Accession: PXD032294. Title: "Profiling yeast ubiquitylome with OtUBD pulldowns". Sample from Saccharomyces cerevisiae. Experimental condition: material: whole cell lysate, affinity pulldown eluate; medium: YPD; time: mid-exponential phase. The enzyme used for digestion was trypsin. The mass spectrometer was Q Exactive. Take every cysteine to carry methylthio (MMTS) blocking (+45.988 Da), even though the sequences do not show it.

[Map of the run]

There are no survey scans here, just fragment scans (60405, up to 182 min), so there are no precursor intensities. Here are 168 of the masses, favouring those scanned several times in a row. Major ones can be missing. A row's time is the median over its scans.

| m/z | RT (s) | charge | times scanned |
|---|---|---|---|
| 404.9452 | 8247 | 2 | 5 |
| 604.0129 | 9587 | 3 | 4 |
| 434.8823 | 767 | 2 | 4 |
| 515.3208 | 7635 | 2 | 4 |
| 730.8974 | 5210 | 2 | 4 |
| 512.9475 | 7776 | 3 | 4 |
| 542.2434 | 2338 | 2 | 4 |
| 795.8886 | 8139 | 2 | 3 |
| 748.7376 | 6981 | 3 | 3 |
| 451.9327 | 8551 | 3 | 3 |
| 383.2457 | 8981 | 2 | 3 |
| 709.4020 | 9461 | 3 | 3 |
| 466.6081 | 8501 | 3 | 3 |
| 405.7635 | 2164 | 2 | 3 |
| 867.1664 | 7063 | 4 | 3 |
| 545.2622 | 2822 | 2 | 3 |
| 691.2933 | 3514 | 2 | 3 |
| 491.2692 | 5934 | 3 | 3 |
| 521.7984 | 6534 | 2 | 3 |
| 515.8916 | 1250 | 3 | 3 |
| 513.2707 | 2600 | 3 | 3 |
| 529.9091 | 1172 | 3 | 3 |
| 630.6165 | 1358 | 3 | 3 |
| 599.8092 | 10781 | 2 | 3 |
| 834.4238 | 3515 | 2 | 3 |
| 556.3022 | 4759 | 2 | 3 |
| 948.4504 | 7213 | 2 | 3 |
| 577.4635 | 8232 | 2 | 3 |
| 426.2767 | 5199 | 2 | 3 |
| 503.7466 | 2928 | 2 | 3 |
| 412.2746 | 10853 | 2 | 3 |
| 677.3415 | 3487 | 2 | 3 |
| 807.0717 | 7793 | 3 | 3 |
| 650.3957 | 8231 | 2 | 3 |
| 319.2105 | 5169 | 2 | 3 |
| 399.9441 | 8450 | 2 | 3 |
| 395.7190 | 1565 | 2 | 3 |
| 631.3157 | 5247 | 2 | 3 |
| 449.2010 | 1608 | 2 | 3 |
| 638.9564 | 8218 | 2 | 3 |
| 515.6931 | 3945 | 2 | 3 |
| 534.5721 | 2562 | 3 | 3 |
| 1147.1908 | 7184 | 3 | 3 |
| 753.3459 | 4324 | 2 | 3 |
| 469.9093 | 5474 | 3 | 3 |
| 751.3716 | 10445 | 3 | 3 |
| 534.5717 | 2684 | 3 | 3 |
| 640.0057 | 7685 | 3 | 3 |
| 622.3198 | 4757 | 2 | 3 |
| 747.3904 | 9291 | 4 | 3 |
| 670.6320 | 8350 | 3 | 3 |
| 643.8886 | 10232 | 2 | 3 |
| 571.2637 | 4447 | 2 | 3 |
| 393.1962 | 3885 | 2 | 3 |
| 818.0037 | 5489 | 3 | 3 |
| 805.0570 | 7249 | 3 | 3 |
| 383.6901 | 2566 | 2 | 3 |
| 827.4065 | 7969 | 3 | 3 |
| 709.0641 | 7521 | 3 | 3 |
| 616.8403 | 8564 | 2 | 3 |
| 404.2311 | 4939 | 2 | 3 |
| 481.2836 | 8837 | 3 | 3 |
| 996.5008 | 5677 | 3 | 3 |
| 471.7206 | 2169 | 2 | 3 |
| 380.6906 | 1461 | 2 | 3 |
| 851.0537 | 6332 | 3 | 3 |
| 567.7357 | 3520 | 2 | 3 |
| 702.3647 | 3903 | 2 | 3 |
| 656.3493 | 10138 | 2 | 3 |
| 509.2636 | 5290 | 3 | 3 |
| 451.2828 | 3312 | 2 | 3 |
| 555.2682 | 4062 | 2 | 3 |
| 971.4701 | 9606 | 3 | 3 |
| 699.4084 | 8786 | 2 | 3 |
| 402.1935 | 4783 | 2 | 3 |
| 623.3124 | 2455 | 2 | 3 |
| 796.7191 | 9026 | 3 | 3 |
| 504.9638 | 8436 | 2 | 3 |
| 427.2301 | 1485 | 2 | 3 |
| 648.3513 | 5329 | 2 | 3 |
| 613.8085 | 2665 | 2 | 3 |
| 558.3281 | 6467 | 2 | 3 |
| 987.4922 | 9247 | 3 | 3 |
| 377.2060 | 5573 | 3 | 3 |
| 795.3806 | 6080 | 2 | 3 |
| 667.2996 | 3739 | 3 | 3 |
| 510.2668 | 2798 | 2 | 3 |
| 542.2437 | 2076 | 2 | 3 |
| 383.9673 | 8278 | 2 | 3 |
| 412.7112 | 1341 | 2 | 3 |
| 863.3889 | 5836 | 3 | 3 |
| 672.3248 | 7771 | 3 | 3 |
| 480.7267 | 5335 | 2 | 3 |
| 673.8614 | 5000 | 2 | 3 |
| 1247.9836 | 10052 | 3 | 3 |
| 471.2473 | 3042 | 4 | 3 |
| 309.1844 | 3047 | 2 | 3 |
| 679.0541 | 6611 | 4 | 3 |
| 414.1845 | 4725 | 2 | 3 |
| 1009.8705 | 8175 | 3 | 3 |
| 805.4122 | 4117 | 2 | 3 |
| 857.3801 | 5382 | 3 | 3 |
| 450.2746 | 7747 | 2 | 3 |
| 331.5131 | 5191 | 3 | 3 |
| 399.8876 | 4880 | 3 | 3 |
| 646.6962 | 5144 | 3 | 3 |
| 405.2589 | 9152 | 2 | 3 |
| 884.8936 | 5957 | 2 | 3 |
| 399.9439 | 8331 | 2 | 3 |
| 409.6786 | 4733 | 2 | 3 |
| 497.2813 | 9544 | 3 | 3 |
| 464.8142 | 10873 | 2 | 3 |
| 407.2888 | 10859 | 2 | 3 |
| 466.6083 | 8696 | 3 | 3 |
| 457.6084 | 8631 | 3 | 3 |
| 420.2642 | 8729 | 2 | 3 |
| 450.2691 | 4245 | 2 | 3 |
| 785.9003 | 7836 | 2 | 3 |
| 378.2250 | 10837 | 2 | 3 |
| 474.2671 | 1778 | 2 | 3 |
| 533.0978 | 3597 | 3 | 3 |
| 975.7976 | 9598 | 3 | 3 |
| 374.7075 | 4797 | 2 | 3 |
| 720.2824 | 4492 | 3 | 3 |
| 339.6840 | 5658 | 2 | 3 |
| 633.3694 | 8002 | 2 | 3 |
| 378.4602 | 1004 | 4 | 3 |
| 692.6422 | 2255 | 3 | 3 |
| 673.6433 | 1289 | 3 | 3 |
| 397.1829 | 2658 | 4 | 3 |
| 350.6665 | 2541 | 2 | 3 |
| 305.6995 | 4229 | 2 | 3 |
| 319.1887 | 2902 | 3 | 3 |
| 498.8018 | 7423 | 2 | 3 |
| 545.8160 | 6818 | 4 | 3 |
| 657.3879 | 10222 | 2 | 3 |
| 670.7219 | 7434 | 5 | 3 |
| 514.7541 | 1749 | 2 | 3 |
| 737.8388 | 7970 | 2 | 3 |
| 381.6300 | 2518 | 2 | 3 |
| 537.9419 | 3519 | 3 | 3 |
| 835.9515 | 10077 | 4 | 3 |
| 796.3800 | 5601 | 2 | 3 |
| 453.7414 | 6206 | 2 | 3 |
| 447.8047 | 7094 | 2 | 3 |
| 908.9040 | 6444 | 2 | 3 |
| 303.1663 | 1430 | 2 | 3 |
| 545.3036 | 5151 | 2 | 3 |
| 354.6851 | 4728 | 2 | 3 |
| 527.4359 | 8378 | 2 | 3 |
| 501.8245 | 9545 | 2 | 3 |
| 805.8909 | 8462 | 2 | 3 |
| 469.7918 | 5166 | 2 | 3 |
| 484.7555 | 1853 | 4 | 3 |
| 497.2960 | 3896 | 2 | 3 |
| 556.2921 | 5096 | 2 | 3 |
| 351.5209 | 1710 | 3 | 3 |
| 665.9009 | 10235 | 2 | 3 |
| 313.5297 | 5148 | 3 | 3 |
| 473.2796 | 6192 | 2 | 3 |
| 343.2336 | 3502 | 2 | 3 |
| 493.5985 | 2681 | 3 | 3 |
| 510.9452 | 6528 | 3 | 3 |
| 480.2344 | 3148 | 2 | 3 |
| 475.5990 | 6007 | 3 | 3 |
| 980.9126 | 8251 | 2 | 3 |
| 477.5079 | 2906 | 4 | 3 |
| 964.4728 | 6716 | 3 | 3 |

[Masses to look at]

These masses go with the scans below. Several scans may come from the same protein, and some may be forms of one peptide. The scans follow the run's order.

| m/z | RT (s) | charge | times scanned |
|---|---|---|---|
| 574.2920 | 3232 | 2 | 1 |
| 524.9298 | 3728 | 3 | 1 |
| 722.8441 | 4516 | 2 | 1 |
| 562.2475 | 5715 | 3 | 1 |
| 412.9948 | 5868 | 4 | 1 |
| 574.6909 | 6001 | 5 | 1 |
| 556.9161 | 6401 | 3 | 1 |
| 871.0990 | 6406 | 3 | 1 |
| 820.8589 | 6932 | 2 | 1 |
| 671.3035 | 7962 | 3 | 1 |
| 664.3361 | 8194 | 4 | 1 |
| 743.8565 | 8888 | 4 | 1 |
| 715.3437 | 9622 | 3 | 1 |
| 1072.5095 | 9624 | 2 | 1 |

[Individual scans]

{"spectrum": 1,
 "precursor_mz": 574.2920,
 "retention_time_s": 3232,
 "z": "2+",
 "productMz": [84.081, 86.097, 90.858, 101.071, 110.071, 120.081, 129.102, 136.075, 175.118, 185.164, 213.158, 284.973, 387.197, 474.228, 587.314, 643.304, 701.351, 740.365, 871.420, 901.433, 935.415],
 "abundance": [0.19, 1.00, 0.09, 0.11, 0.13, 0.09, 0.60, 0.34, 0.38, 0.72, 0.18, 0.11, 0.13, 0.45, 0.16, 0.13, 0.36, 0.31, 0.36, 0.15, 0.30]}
Proposed peptide: VLSM(ox)NISPDR
Estimated confidence: 0.99
Alternatives: n/a
Source protein: Ornithine decarboxylase (SPE1, P08432)
Labelled peaks: 175.118 (y_1+) | 387.197 (y_3+) | 474.228 (y_4+) | 587.314 (y_5+) | 701.351 (y_6+) | 935.415 (y_8+) | 213.158 (b_2+) | 871.420 (y_8-CH4SO+) | 185.164 (a_2+) | 86.097 (immonium L/I)

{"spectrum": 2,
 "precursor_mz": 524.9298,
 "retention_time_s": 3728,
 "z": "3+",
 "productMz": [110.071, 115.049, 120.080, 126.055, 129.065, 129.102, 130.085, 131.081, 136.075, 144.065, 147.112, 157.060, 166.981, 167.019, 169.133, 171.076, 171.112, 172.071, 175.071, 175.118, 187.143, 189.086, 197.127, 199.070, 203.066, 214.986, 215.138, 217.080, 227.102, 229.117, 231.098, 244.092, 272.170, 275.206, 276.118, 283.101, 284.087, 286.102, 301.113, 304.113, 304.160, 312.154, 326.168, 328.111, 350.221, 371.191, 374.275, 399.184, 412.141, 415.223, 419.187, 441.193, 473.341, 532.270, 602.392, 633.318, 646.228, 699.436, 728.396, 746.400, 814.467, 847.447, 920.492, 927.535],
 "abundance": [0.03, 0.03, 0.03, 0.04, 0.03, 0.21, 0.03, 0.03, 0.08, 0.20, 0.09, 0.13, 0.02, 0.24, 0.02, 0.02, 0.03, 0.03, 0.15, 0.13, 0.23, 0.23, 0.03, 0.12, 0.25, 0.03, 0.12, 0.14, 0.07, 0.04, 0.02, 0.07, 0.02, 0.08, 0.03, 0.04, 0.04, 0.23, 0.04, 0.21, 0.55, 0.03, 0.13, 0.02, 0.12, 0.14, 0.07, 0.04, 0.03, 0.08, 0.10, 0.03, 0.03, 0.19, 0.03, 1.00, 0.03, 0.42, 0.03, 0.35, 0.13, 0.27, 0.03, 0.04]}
Proposed peptide: DTEGNELDPEVVKK
Estimated confidence: 0.99
Alternatives: n/a
Source protein: Dolichyl-phosphate-mannose--protein mannosyltransferase 1 (PMT1, P33775)
Labelled peaks: 147.112 (y_1+) | 275.206 (y_2+) | 374.275 (y_3+) | 473.341 (y_4+) | 699.436 (y_6+) | 350.221 (y_6++) | 814.467 (y_7+) | 217.080 (b_2+) | 646.228 (b_6+) | 129.102 (y_1-H2O+) | 130.085 (y_1-NH3+) | 199.070 (b_2-H2O+) | 328.111 (b_3-H2O+) | 189.086 (a_2+) | 283.101 (int. EGN-H2O) | 301.113 (int. EGN) | 326.168 (int. LDP) | 441.193 (int. DPEV)

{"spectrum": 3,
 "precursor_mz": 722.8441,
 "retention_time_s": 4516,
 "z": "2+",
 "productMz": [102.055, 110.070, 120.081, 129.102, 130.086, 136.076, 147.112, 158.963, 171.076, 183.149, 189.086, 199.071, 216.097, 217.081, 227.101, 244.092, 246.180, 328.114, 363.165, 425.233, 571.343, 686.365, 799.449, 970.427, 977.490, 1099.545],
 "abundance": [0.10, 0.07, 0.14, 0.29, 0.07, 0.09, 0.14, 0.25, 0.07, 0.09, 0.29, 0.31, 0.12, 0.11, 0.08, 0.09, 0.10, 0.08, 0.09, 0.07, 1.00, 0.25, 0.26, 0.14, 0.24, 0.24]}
Against scan 2, the neutral mass is about 128.09 Da lighter. Shared peaks include that scan's b_2+ and y_1+. Shifted by that mass: that scan's y_3+ to 246.180 (y_2+ here), y_6+ to 571.343 (y_5+ here), y_7+ to 686.365 (y_6+ here).
Proposed peptide: DTEGNELDPEVVK
Estimated confidence: 0.99
Alternatives: n/a
Source protein: Dolichyl-phosphate-mannose--protein mannosyltransferase 1 (PMT1, P33775)
Labelled peaks: 147.112 (y_1+) | 246.180 (y_2+) | 571.343 (y_5+) | 686.365 (y_6+) | 799.449 (y_7+) | 217.081 (b_2+) | 129.102 (y_1-H2O+) | 130.086 (y_1-NH3+) | 199.071 (b_2-H2O+) | 328.114 (b_3-H2O+) | 189.086 (a_2+) | 216.097 (int. NE-CO) | 227.101 (int. PE) | 244.092 (int. NE) | 102.055 (immonium E)

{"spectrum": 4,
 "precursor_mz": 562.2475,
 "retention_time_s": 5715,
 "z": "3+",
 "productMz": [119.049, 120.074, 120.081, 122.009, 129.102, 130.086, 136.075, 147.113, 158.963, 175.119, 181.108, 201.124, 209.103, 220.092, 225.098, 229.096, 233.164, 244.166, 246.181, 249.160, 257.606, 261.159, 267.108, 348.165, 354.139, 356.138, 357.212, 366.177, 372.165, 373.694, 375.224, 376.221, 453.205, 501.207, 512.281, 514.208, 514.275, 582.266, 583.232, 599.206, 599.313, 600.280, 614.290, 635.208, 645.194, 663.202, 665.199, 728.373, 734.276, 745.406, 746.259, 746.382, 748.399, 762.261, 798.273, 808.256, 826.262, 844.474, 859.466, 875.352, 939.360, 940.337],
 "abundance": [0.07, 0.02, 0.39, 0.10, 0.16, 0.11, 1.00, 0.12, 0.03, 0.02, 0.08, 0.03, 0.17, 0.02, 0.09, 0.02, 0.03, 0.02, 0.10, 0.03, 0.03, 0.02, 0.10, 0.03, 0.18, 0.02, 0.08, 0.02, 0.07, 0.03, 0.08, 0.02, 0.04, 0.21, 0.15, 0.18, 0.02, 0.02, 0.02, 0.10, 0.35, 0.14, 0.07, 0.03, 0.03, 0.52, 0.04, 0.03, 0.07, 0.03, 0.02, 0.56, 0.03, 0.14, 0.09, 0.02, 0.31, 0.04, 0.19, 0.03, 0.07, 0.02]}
Proposed peptide: HAM(ox)TGCYLFSHEVK
Estimated confidence: 0.99
Alternatives: n/a
Source protein: Dolichyl-phosphate-mannose--protein mannosyltransferase 1 (PMT1, P33775)
Labelled peaks: 147.113 (y_1+) | 246.181 (y_2+) | 375.224 (y_3+) | 512.281 (y_4+) | 599.313 (y_5+) | 746.382 (y_6+) | 373.694 (y_6++) | 859.466 (y_7+) | 209.103 (b_2+) | 356.138 (b_3+) | 229.096 (b_4++) | 514.208 (b_5+) | 257.606 (b_5++) | 663.202 (b_6+) | 826.262 (b_7+) | 939.360 (b_8+) | 129.102 (y_1-H2O+) | 130.086 (y_1-NH3+) | 357.212 (y_3-H2O+) | 728.373 (y_6-H2O+) | 220.092 (b_4-H2O++) | 599.206 (b_6-CH4SO+) | 645.194 (b_6-H2O+) | 808.256 (b_7-H2O+) | 875.352 (b_8-CH4SO+) | 181.108 (a_2+) | 635.208 (a_6+) | 798.273 (a_7+) | 225.098 (int. SH) | 233.164 (int. LF-CO) | 261.159 (int. LF) | 267.108 (int. HE) | 348.165 (int. HEV-H2O) | 354.139 (int. SHE) | 366.177 (int. HEV) | 372.165 (int. FSH) | 453.205 (int. SHEV) | 501.207 (int. FSHE) | 120.081 (immonium F) | 136.075 (immonium Y)

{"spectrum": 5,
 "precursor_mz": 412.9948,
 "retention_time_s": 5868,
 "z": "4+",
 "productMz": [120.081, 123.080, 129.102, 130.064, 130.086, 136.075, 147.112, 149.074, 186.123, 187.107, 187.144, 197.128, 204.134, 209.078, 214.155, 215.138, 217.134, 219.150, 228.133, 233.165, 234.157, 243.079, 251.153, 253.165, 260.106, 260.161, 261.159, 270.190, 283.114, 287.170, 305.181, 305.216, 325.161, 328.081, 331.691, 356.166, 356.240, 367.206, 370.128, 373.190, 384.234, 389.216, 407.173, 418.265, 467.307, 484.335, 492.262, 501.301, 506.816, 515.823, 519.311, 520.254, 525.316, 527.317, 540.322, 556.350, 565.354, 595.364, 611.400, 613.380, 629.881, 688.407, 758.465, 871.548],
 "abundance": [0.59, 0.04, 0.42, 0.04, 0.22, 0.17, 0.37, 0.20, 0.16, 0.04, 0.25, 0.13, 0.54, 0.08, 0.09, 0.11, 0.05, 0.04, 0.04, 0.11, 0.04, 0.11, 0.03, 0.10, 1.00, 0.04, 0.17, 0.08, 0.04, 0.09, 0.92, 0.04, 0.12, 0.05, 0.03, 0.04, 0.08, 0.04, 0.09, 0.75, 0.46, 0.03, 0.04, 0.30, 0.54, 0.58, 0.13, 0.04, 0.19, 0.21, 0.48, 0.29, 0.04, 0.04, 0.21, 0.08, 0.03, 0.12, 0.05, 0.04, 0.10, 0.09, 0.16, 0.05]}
Proposed peptide: LRGGMQIFVKTLTGK
Estimated confidence: 0.99
Alternatives: n/a
Source protein: Polyubiquitin (UBI4, P0CG63)
Labelled peaks: 147.112 (y_1+) | 204.134 (y_2+) | 305.181 (y_3+) | 418.265 (y_4+) | 519.311 (y_5+) | 260.161 (y_5++) | 270.190 (b_2+) | 384.234 (b_4+) | 129.102 (y_1-H2O+) | 130.086 (y_1-NH3+) | 186.123 (y_2-H2O+) | 187.107 (y_2-NH3+) | 287.170 (y_3-H2O+) | 501.301 (y_5-H2O+) | 251.153 (y_5-H2O++) | 253.165 (b_2-NH3+) | 367.206 (b_4-NH3+) | 356.240 (a_4+) | 373.190 (int. MQI) | 389.216 (int. QIF) | 520.254 (int. MQIF) | 120.081 (immonium F)

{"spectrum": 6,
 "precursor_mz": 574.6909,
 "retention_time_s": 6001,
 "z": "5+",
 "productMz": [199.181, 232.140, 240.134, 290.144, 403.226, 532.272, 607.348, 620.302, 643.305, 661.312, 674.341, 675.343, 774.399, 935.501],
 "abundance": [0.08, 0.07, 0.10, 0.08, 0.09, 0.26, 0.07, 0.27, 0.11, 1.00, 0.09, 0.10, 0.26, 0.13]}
Proposed peptide: EKEIVSSHESKEDIIANNAIEEIDR as its M+1 isotope
Estimated confidence: 0.90
Alternatives: n/a
Source protein: Protein ERP4 (ERP4, Q12450)
Labelled peaks: 290.144 (y_2+) | 403.226 (y_3+) | 532.272 (y_4+) | 661.312 (y_5+) | 774.399 (y_6+) | 675.343 (b_18+++) | 643.305 (y_5-H2O+) | 240.134 (b_2-H2O+)

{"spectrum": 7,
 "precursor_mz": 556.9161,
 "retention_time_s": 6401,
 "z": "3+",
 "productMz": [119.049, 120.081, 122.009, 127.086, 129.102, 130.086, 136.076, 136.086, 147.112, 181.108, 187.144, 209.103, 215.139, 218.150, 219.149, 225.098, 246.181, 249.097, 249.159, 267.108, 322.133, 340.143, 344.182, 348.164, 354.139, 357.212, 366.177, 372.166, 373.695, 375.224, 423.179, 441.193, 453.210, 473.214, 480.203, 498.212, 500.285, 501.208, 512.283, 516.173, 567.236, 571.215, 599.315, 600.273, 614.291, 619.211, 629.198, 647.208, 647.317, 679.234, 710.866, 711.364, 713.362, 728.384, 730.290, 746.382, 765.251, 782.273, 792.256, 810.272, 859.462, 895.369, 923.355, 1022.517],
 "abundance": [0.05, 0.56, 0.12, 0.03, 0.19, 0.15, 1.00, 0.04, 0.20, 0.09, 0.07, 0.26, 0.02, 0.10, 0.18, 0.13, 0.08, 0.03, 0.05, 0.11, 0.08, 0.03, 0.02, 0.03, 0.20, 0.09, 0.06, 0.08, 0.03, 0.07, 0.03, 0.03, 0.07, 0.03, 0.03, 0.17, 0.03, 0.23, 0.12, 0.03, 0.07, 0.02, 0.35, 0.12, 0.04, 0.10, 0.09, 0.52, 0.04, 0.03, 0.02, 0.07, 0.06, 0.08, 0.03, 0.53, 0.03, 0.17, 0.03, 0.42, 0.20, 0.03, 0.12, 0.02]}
Relative to scan 4, this peptide measures about 15.99 Da lighter. The peaks in common include scan 4's y_1+, y_2+, y_3+, y_4+, y_5+, y_6+, y_6++ and y_7+. Shifted by that mass: scan 4's b_3+ to 340.143, b_5+ to 498.212, b_6+ to 647.208, b_7+ to 810.272, b_8+ to 923.355.
Proposed peptide: HAMTGCYLFSHEVK
Estimated confidence: 0.99
Alternatives: n/a
Source protein: Dolichyl-phosphate-mannose--protein mannosyltransferase 1 (PMT1, P33775)
Labelled peaks: 147.112 (y_1+) | 246.181 (y_2+) | 375.224 (y_3+) | 512.283 (y_4+) | 599.315 (y_5+) | 746.382 (y_6+) | 373.695 (y_6++) | 859.462 (y_7+) | 209.103 (b_2+) | 340.143 (b_3+) | 441.193 (b_4+) | 498.212 (b_5+) | 647.208 (b_6+) | 810.272 (b_7+) | 923.355 (b_8+) | 129.102 (y_1-H2O+) | 130.086 (y_1-NH3+) | 357.212 (y_3-H2O+) | 322.133 (b_3-H2O+) | 423.179 (b_4-H2O+) | 480.203 (b_5-H2O+) | 629.198 (b_6-H2O+) | 792.256 (b_7-H2O+) | 181.108 (a_2+) | 619.211 (a_6+) | 782.273 (a_7+) | 225.098 (int. SH) | 249.097 (int. HE-H2O) | 267.108 (int. HE) | 348.164 (int. HEV-H2O) | 354.139 (int. SHE) | 366.177 (int. HEV) | 372.166 (int. FSH) | 453.210 (int. SHEV) | 501.208 (int. FSHE) | 120.081 (immonium F) | 136.076 (immonium Y)

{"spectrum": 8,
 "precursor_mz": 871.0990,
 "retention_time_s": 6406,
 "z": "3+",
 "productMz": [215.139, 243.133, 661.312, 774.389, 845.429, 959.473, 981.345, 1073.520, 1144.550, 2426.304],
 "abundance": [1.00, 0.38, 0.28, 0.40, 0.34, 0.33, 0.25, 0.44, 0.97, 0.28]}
Proposed peptide: EIVSSHESKEDIIANNAIEEIDR
Estimated confidence: 0.90
Alternatives: n/a
Source protein: Protein ERP4 (ERP4, Q12450)
Labelled peaks: 661.312 (y_5+) | 774.389 (y_6+) | 845.429 (y_7+) | 959.473 (y_8+) | 1073.520 (y_9+) | 1144.550 (y_10+) | 243.133 (b_2+) | 215.139 (a_2+)

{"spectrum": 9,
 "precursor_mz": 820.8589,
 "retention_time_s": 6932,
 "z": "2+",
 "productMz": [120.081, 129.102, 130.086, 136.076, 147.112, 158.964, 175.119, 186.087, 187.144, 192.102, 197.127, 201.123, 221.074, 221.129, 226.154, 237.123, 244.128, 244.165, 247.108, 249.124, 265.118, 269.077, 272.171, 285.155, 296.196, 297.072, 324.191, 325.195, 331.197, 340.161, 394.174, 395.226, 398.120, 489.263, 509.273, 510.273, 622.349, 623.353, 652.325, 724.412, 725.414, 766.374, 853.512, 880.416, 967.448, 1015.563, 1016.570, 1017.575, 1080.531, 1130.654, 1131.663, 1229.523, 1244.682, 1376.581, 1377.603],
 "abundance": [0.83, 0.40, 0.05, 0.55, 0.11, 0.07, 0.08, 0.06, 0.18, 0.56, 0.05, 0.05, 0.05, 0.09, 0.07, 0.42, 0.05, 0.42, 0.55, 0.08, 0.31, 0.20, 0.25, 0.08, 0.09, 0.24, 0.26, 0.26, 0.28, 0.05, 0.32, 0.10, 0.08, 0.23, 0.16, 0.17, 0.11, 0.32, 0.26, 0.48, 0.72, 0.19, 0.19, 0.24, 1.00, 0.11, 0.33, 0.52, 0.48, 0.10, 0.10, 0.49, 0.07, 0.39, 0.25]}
Proposed peptide: YTFCLSNNYGTSPK
Estimated confidence: 0.99
Alternatives: n/a
Source protein: Protein ERP4 (ERP4, Q12450)
Labelled peaks: 147.112 (y_1+) | 244.165 (y_2+) | 331.197 (y_3+) | 489.263 (y_5+) | 652.325 (y_6+) | 766.374 (y_7+) | 880.416 (y_8+) | 967.448 (y_9+) | 1080.531 (y_10+) | 1229.523 (y_11+) | 1376.581 (y_12+) | 265.118 (b_2+) | 129.102 (y_1-H2O+) | 130.086 (y_1-NH3+) | 226.154 (y_2-H2O+) | 247.108 (b_2-H2O+) | 394.174 (b_3-H2O+) | 237.123 (a_2+) | 201.123 (int. LS) | 221.129 (int. TF-CO) | 249.124 (int. TF) | 269.077 (int. FC-CO) | 297.072 (int. FC) | 398.120 (int. TFC) | 120.081 (immonium F) | 136.076 (immonium Y)

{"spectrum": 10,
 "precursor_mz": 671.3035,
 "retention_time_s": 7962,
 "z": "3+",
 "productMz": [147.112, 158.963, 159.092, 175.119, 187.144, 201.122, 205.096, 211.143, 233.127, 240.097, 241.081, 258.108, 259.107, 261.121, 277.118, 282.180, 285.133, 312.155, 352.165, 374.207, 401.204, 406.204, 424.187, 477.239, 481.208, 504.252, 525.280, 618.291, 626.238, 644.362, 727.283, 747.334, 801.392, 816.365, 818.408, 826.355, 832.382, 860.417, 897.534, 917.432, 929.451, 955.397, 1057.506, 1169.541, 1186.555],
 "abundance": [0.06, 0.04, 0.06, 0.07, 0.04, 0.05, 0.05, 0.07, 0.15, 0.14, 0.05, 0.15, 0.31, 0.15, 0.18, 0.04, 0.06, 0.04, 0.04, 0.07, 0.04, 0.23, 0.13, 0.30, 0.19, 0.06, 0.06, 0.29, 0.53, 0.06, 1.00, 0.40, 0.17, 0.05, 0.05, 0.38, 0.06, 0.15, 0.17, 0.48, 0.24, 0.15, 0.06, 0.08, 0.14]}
Proposed peptide: LPAWGFEQQEVTCASSGR
Estimated confidence: 0.99
Alternatives: n/a
Source protein: Dolichyl-phosphate-mannose--protein mannosyltransferase 1 (PMT1, P33775)
Labelled peaks: 175.119 (y_1+) | 406.204 (y_4+) | 477.239 (y_5+) | 626.238 (y_6+) | 727.283 (y_7+) | 826.355 (y_8+) | 955.397 (y_9+) | 211.143 (b_2+) | 282.180 (b_3+) | 525.280 (b_5+) | 801.392 (b_7+) | 929.451 (b_8+) | 1057.506 (b_9+) | 1186.555 (b_10+) | 201.122 (int. VT) | 205.096 (int. GF) | 240.097 (int. EQ-H2O) | 258.108 (int. EQ) | 259.107 (int. FE-H2O) | 277.118 (int. FE) | 159.092 (immonium W)

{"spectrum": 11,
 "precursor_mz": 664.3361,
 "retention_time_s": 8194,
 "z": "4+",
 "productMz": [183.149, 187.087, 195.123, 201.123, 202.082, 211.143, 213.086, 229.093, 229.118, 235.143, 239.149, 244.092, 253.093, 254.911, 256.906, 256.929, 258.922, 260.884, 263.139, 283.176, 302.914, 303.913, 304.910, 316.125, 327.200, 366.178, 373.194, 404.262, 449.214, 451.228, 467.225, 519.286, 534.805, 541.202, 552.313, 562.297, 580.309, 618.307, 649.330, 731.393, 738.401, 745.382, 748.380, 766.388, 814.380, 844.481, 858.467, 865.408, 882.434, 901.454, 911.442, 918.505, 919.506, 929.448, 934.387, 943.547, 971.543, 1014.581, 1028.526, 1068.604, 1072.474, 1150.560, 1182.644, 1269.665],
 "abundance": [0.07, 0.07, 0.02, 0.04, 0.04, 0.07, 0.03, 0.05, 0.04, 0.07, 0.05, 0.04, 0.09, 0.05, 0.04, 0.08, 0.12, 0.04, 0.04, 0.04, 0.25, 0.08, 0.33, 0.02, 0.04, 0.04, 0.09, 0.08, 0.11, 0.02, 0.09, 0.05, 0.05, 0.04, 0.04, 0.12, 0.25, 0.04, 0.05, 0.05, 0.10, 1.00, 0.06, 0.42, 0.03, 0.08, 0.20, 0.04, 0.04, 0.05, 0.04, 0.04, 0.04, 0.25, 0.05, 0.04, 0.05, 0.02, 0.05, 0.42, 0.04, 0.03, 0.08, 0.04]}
Proposed peptide: HDLTLWYVENNSNPLLPEDTKR
Estimated confidence: 0.99
Alternatives: n/a
Source protein: Dolichyl-phosphate-mannose--protein mannosyltransferase 1 (PMT1, P33775)
Labelled peaks: 404.262 (y_3+) | 519.286 (y_4+) | 745.382 (y_6+) | 373.194 (y_6++) | 858.467 (y_7+) | 971.543 (y_8+) | 1068.604 (y_9+) | 534.805 (y_9++) | 1182.644 (y_10+) | 1269.665 (y_11+) | 253.093 (b_2+) | 366.178 (b_3+) | 467.225 (b_4+) | 580.309 (b_5+) | 766.388 (b_6+) | 929.448 (b_7+) | 1028.526 (b_8+) | 449.214 (b_4-H2O+) | 562.297 (b_5-H2O+) | 748.380 (b_6-H2O+) | 911.442 (b_7-H2O+) | 552.313 (a_5+) | 901.454 (a_7+) | 183.149 (int. PL-CO) | 201.123 (int. DL-CO) | 202.082 (int. NS) | 211.143 (int. PL) | 229.093 (int. NN) | 229.118 (int. DL) | 235.143 (int. YV-CO) | 244.092 (int. EN) | 263.139 (int. YV) | 316.125 (int. NNS)

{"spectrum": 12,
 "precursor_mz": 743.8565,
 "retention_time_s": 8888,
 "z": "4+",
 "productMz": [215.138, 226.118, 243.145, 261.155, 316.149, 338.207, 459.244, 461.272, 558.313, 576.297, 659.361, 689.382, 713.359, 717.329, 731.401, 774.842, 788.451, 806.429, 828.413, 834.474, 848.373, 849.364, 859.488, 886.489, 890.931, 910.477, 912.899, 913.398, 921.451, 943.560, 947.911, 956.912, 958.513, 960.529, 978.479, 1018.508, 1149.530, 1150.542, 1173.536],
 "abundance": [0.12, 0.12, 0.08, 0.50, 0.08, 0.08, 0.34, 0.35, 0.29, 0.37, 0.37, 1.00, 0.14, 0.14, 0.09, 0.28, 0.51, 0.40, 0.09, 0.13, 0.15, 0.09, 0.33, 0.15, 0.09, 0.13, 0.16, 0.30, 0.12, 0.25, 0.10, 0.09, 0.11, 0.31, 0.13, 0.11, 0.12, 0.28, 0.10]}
Proposed peptide: TLYHNLEFHYDDFESTTAVLDSINK
Estimated confidence: 0.99
Alternatives: n/a
Source protein: Ornithine decarboxylase (SPE1, P08432)
Labelled peaks: 261.155 (y_2+) | 461.272 (y_4+) | 576.297 (y_5+) | 689.382 (y_6+) | 788.451 (y_7+) | 859.488 (y_8+) | 960.529 (y_9+) | 215.138 (b_2+) | 1018.508 (b_8+) | 717.329 (b_11++) | 774.842 (b_12++) | 848.373 (b_13++) | 912.899 (b_14++) | 243.145 (y_2-H2O+) | 316.149 (int. LDS) | 913.398 (b_14++ isotope)

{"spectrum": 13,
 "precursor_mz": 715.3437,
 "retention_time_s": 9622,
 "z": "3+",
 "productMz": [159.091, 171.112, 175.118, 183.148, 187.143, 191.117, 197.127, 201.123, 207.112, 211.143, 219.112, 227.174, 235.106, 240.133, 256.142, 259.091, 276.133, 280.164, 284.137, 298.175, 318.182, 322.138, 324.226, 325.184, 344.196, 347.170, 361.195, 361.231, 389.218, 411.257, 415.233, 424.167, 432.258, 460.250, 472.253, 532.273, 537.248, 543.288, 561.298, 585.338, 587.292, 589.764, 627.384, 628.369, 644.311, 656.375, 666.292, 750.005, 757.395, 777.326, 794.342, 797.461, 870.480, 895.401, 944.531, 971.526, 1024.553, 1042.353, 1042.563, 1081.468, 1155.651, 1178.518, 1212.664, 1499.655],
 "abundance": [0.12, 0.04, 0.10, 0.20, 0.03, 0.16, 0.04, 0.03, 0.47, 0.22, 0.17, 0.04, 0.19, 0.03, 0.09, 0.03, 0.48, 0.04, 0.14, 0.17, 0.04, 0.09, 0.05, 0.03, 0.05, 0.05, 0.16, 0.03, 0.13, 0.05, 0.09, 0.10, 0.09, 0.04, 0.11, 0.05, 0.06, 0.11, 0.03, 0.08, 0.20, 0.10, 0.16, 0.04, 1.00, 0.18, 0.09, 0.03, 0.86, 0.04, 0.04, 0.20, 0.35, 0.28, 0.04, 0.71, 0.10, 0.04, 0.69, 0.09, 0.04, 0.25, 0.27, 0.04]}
Proposed peptide: SFSPIIYGTPWTQELCQK
Estimated confidence: 0.99
Alternatives: n/a
Source protein: Dolichyl-phosphate-mannose--protein mannosyltransferase 1 (PMT1, P33775)
Labelled peaks: 424.167 (y_3+) | 537.248 (y_4+) | 666.292 (y_5+) | 794.342 (y_6+) | 895.401 (y_7+) | 1081.468 (y_8+) | 1178.518 (y_9+) | 589.764 (y_9++) | 1499.655 (y_12+) | 235.106 (b_2+) | 322.138 (b_3+) | 532.273 (b_5+) | 777.326 (y_6-NH3+) | 207.112 (a_2+) | 159.091 (immonium W)

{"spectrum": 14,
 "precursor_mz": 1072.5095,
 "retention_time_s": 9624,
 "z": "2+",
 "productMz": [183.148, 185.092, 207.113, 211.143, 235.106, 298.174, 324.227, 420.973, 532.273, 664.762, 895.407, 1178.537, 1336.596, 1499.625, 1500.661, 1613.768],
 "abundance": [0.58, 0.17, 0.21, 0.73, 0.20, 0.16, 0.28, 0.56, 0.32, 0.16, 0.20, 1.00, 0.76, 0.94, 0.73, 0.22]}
Same neutral mass as scan 13, at another charge and at about the same time. Recurring here: scan 13's b_2+, b_5+, y_7+ and y_9+.
Proposed peptide: SFSPIIYGTPWTQELCQK
Estimated confidence: 0.90
Alternatives: n/a
Source protein: Dolichyl-phosphate-mannose--protein mannosyltransferase 1 (PMT1, P33775)
Labelled peaks: 895.407 (y_7+) | 1178.537 (y_9+) | 1336.596 (y_11+) | 235.106 (b_2+) | 532.273 (b_5+) | 207.113 (a_2+) | 298.174 (int. SPI) | 324.227 (int. PII)

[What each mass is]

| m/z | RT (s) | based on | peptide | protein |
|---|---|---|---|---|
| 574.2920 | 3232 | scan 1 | VLSM(ox)NISPDR | SPE1 |
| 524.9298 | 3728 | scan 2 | DTEGNELDPEVVKK | PMT1 |
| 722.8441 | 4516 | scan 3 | DTEGNELDPEVVK | PMT1 |
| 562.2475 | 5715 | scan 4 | HAM(ox)TGCYLFSHEVK | PMT1 |
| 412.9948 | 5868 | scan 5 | LRGGMQIFVKTLTGK | UBI4 |
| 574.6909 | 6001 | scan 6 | EKEIVSSHESKEDIIANNAIEEIDR as its M+1 isotope | ERP4 |
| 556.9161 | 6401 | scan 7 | HAMTGCYLFSHEVK | PMT1 |
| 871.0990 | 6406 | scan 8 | EIVSSHESKEDIIANNAIEEIDR | ERP4 |
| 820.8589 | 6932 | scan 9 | YTFCLSNNYGTSPK | ERP4 |
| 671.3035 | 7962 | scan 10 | LPAWGFEQQEVTCASSGR | PMT1 |
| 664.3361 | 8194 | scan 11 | HDLTLWYVENNSNPLLPEDTKR | PMT1 |
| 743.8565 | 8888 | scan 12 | TLYHNLEFHYDDFESTTAVLDSINK | SPE1 |
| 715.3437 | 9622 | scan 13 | SFSPIIYGTPWTQELCQK | PMT1 |
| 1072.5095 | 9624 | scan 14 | SFSPIIYGTPWTQELCQK | PMT1 |

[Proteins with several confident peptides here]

- Scans 1 and 12: 2 peptides of Ornithine decarboxylase (SPE1, P08432). These scans cover residues 145-154 and 371-395 of its 466 residues.
- Scans 2, 3, 4, 7, 10, 11, 13 and 14: 6 peptides of Dolichyl-phosphate-mannose--protein mannosyltransferase 1 (PMT1, P33775). These scans cover residues 472-525, 703-720 and 785-798 of its 817 residues.
- Scans 6, 8 and 9: 3 peptides of Protein ERP4 (ERP4, Q12450). These scans cover residues 97-110 and 119-143 of its 207 residues.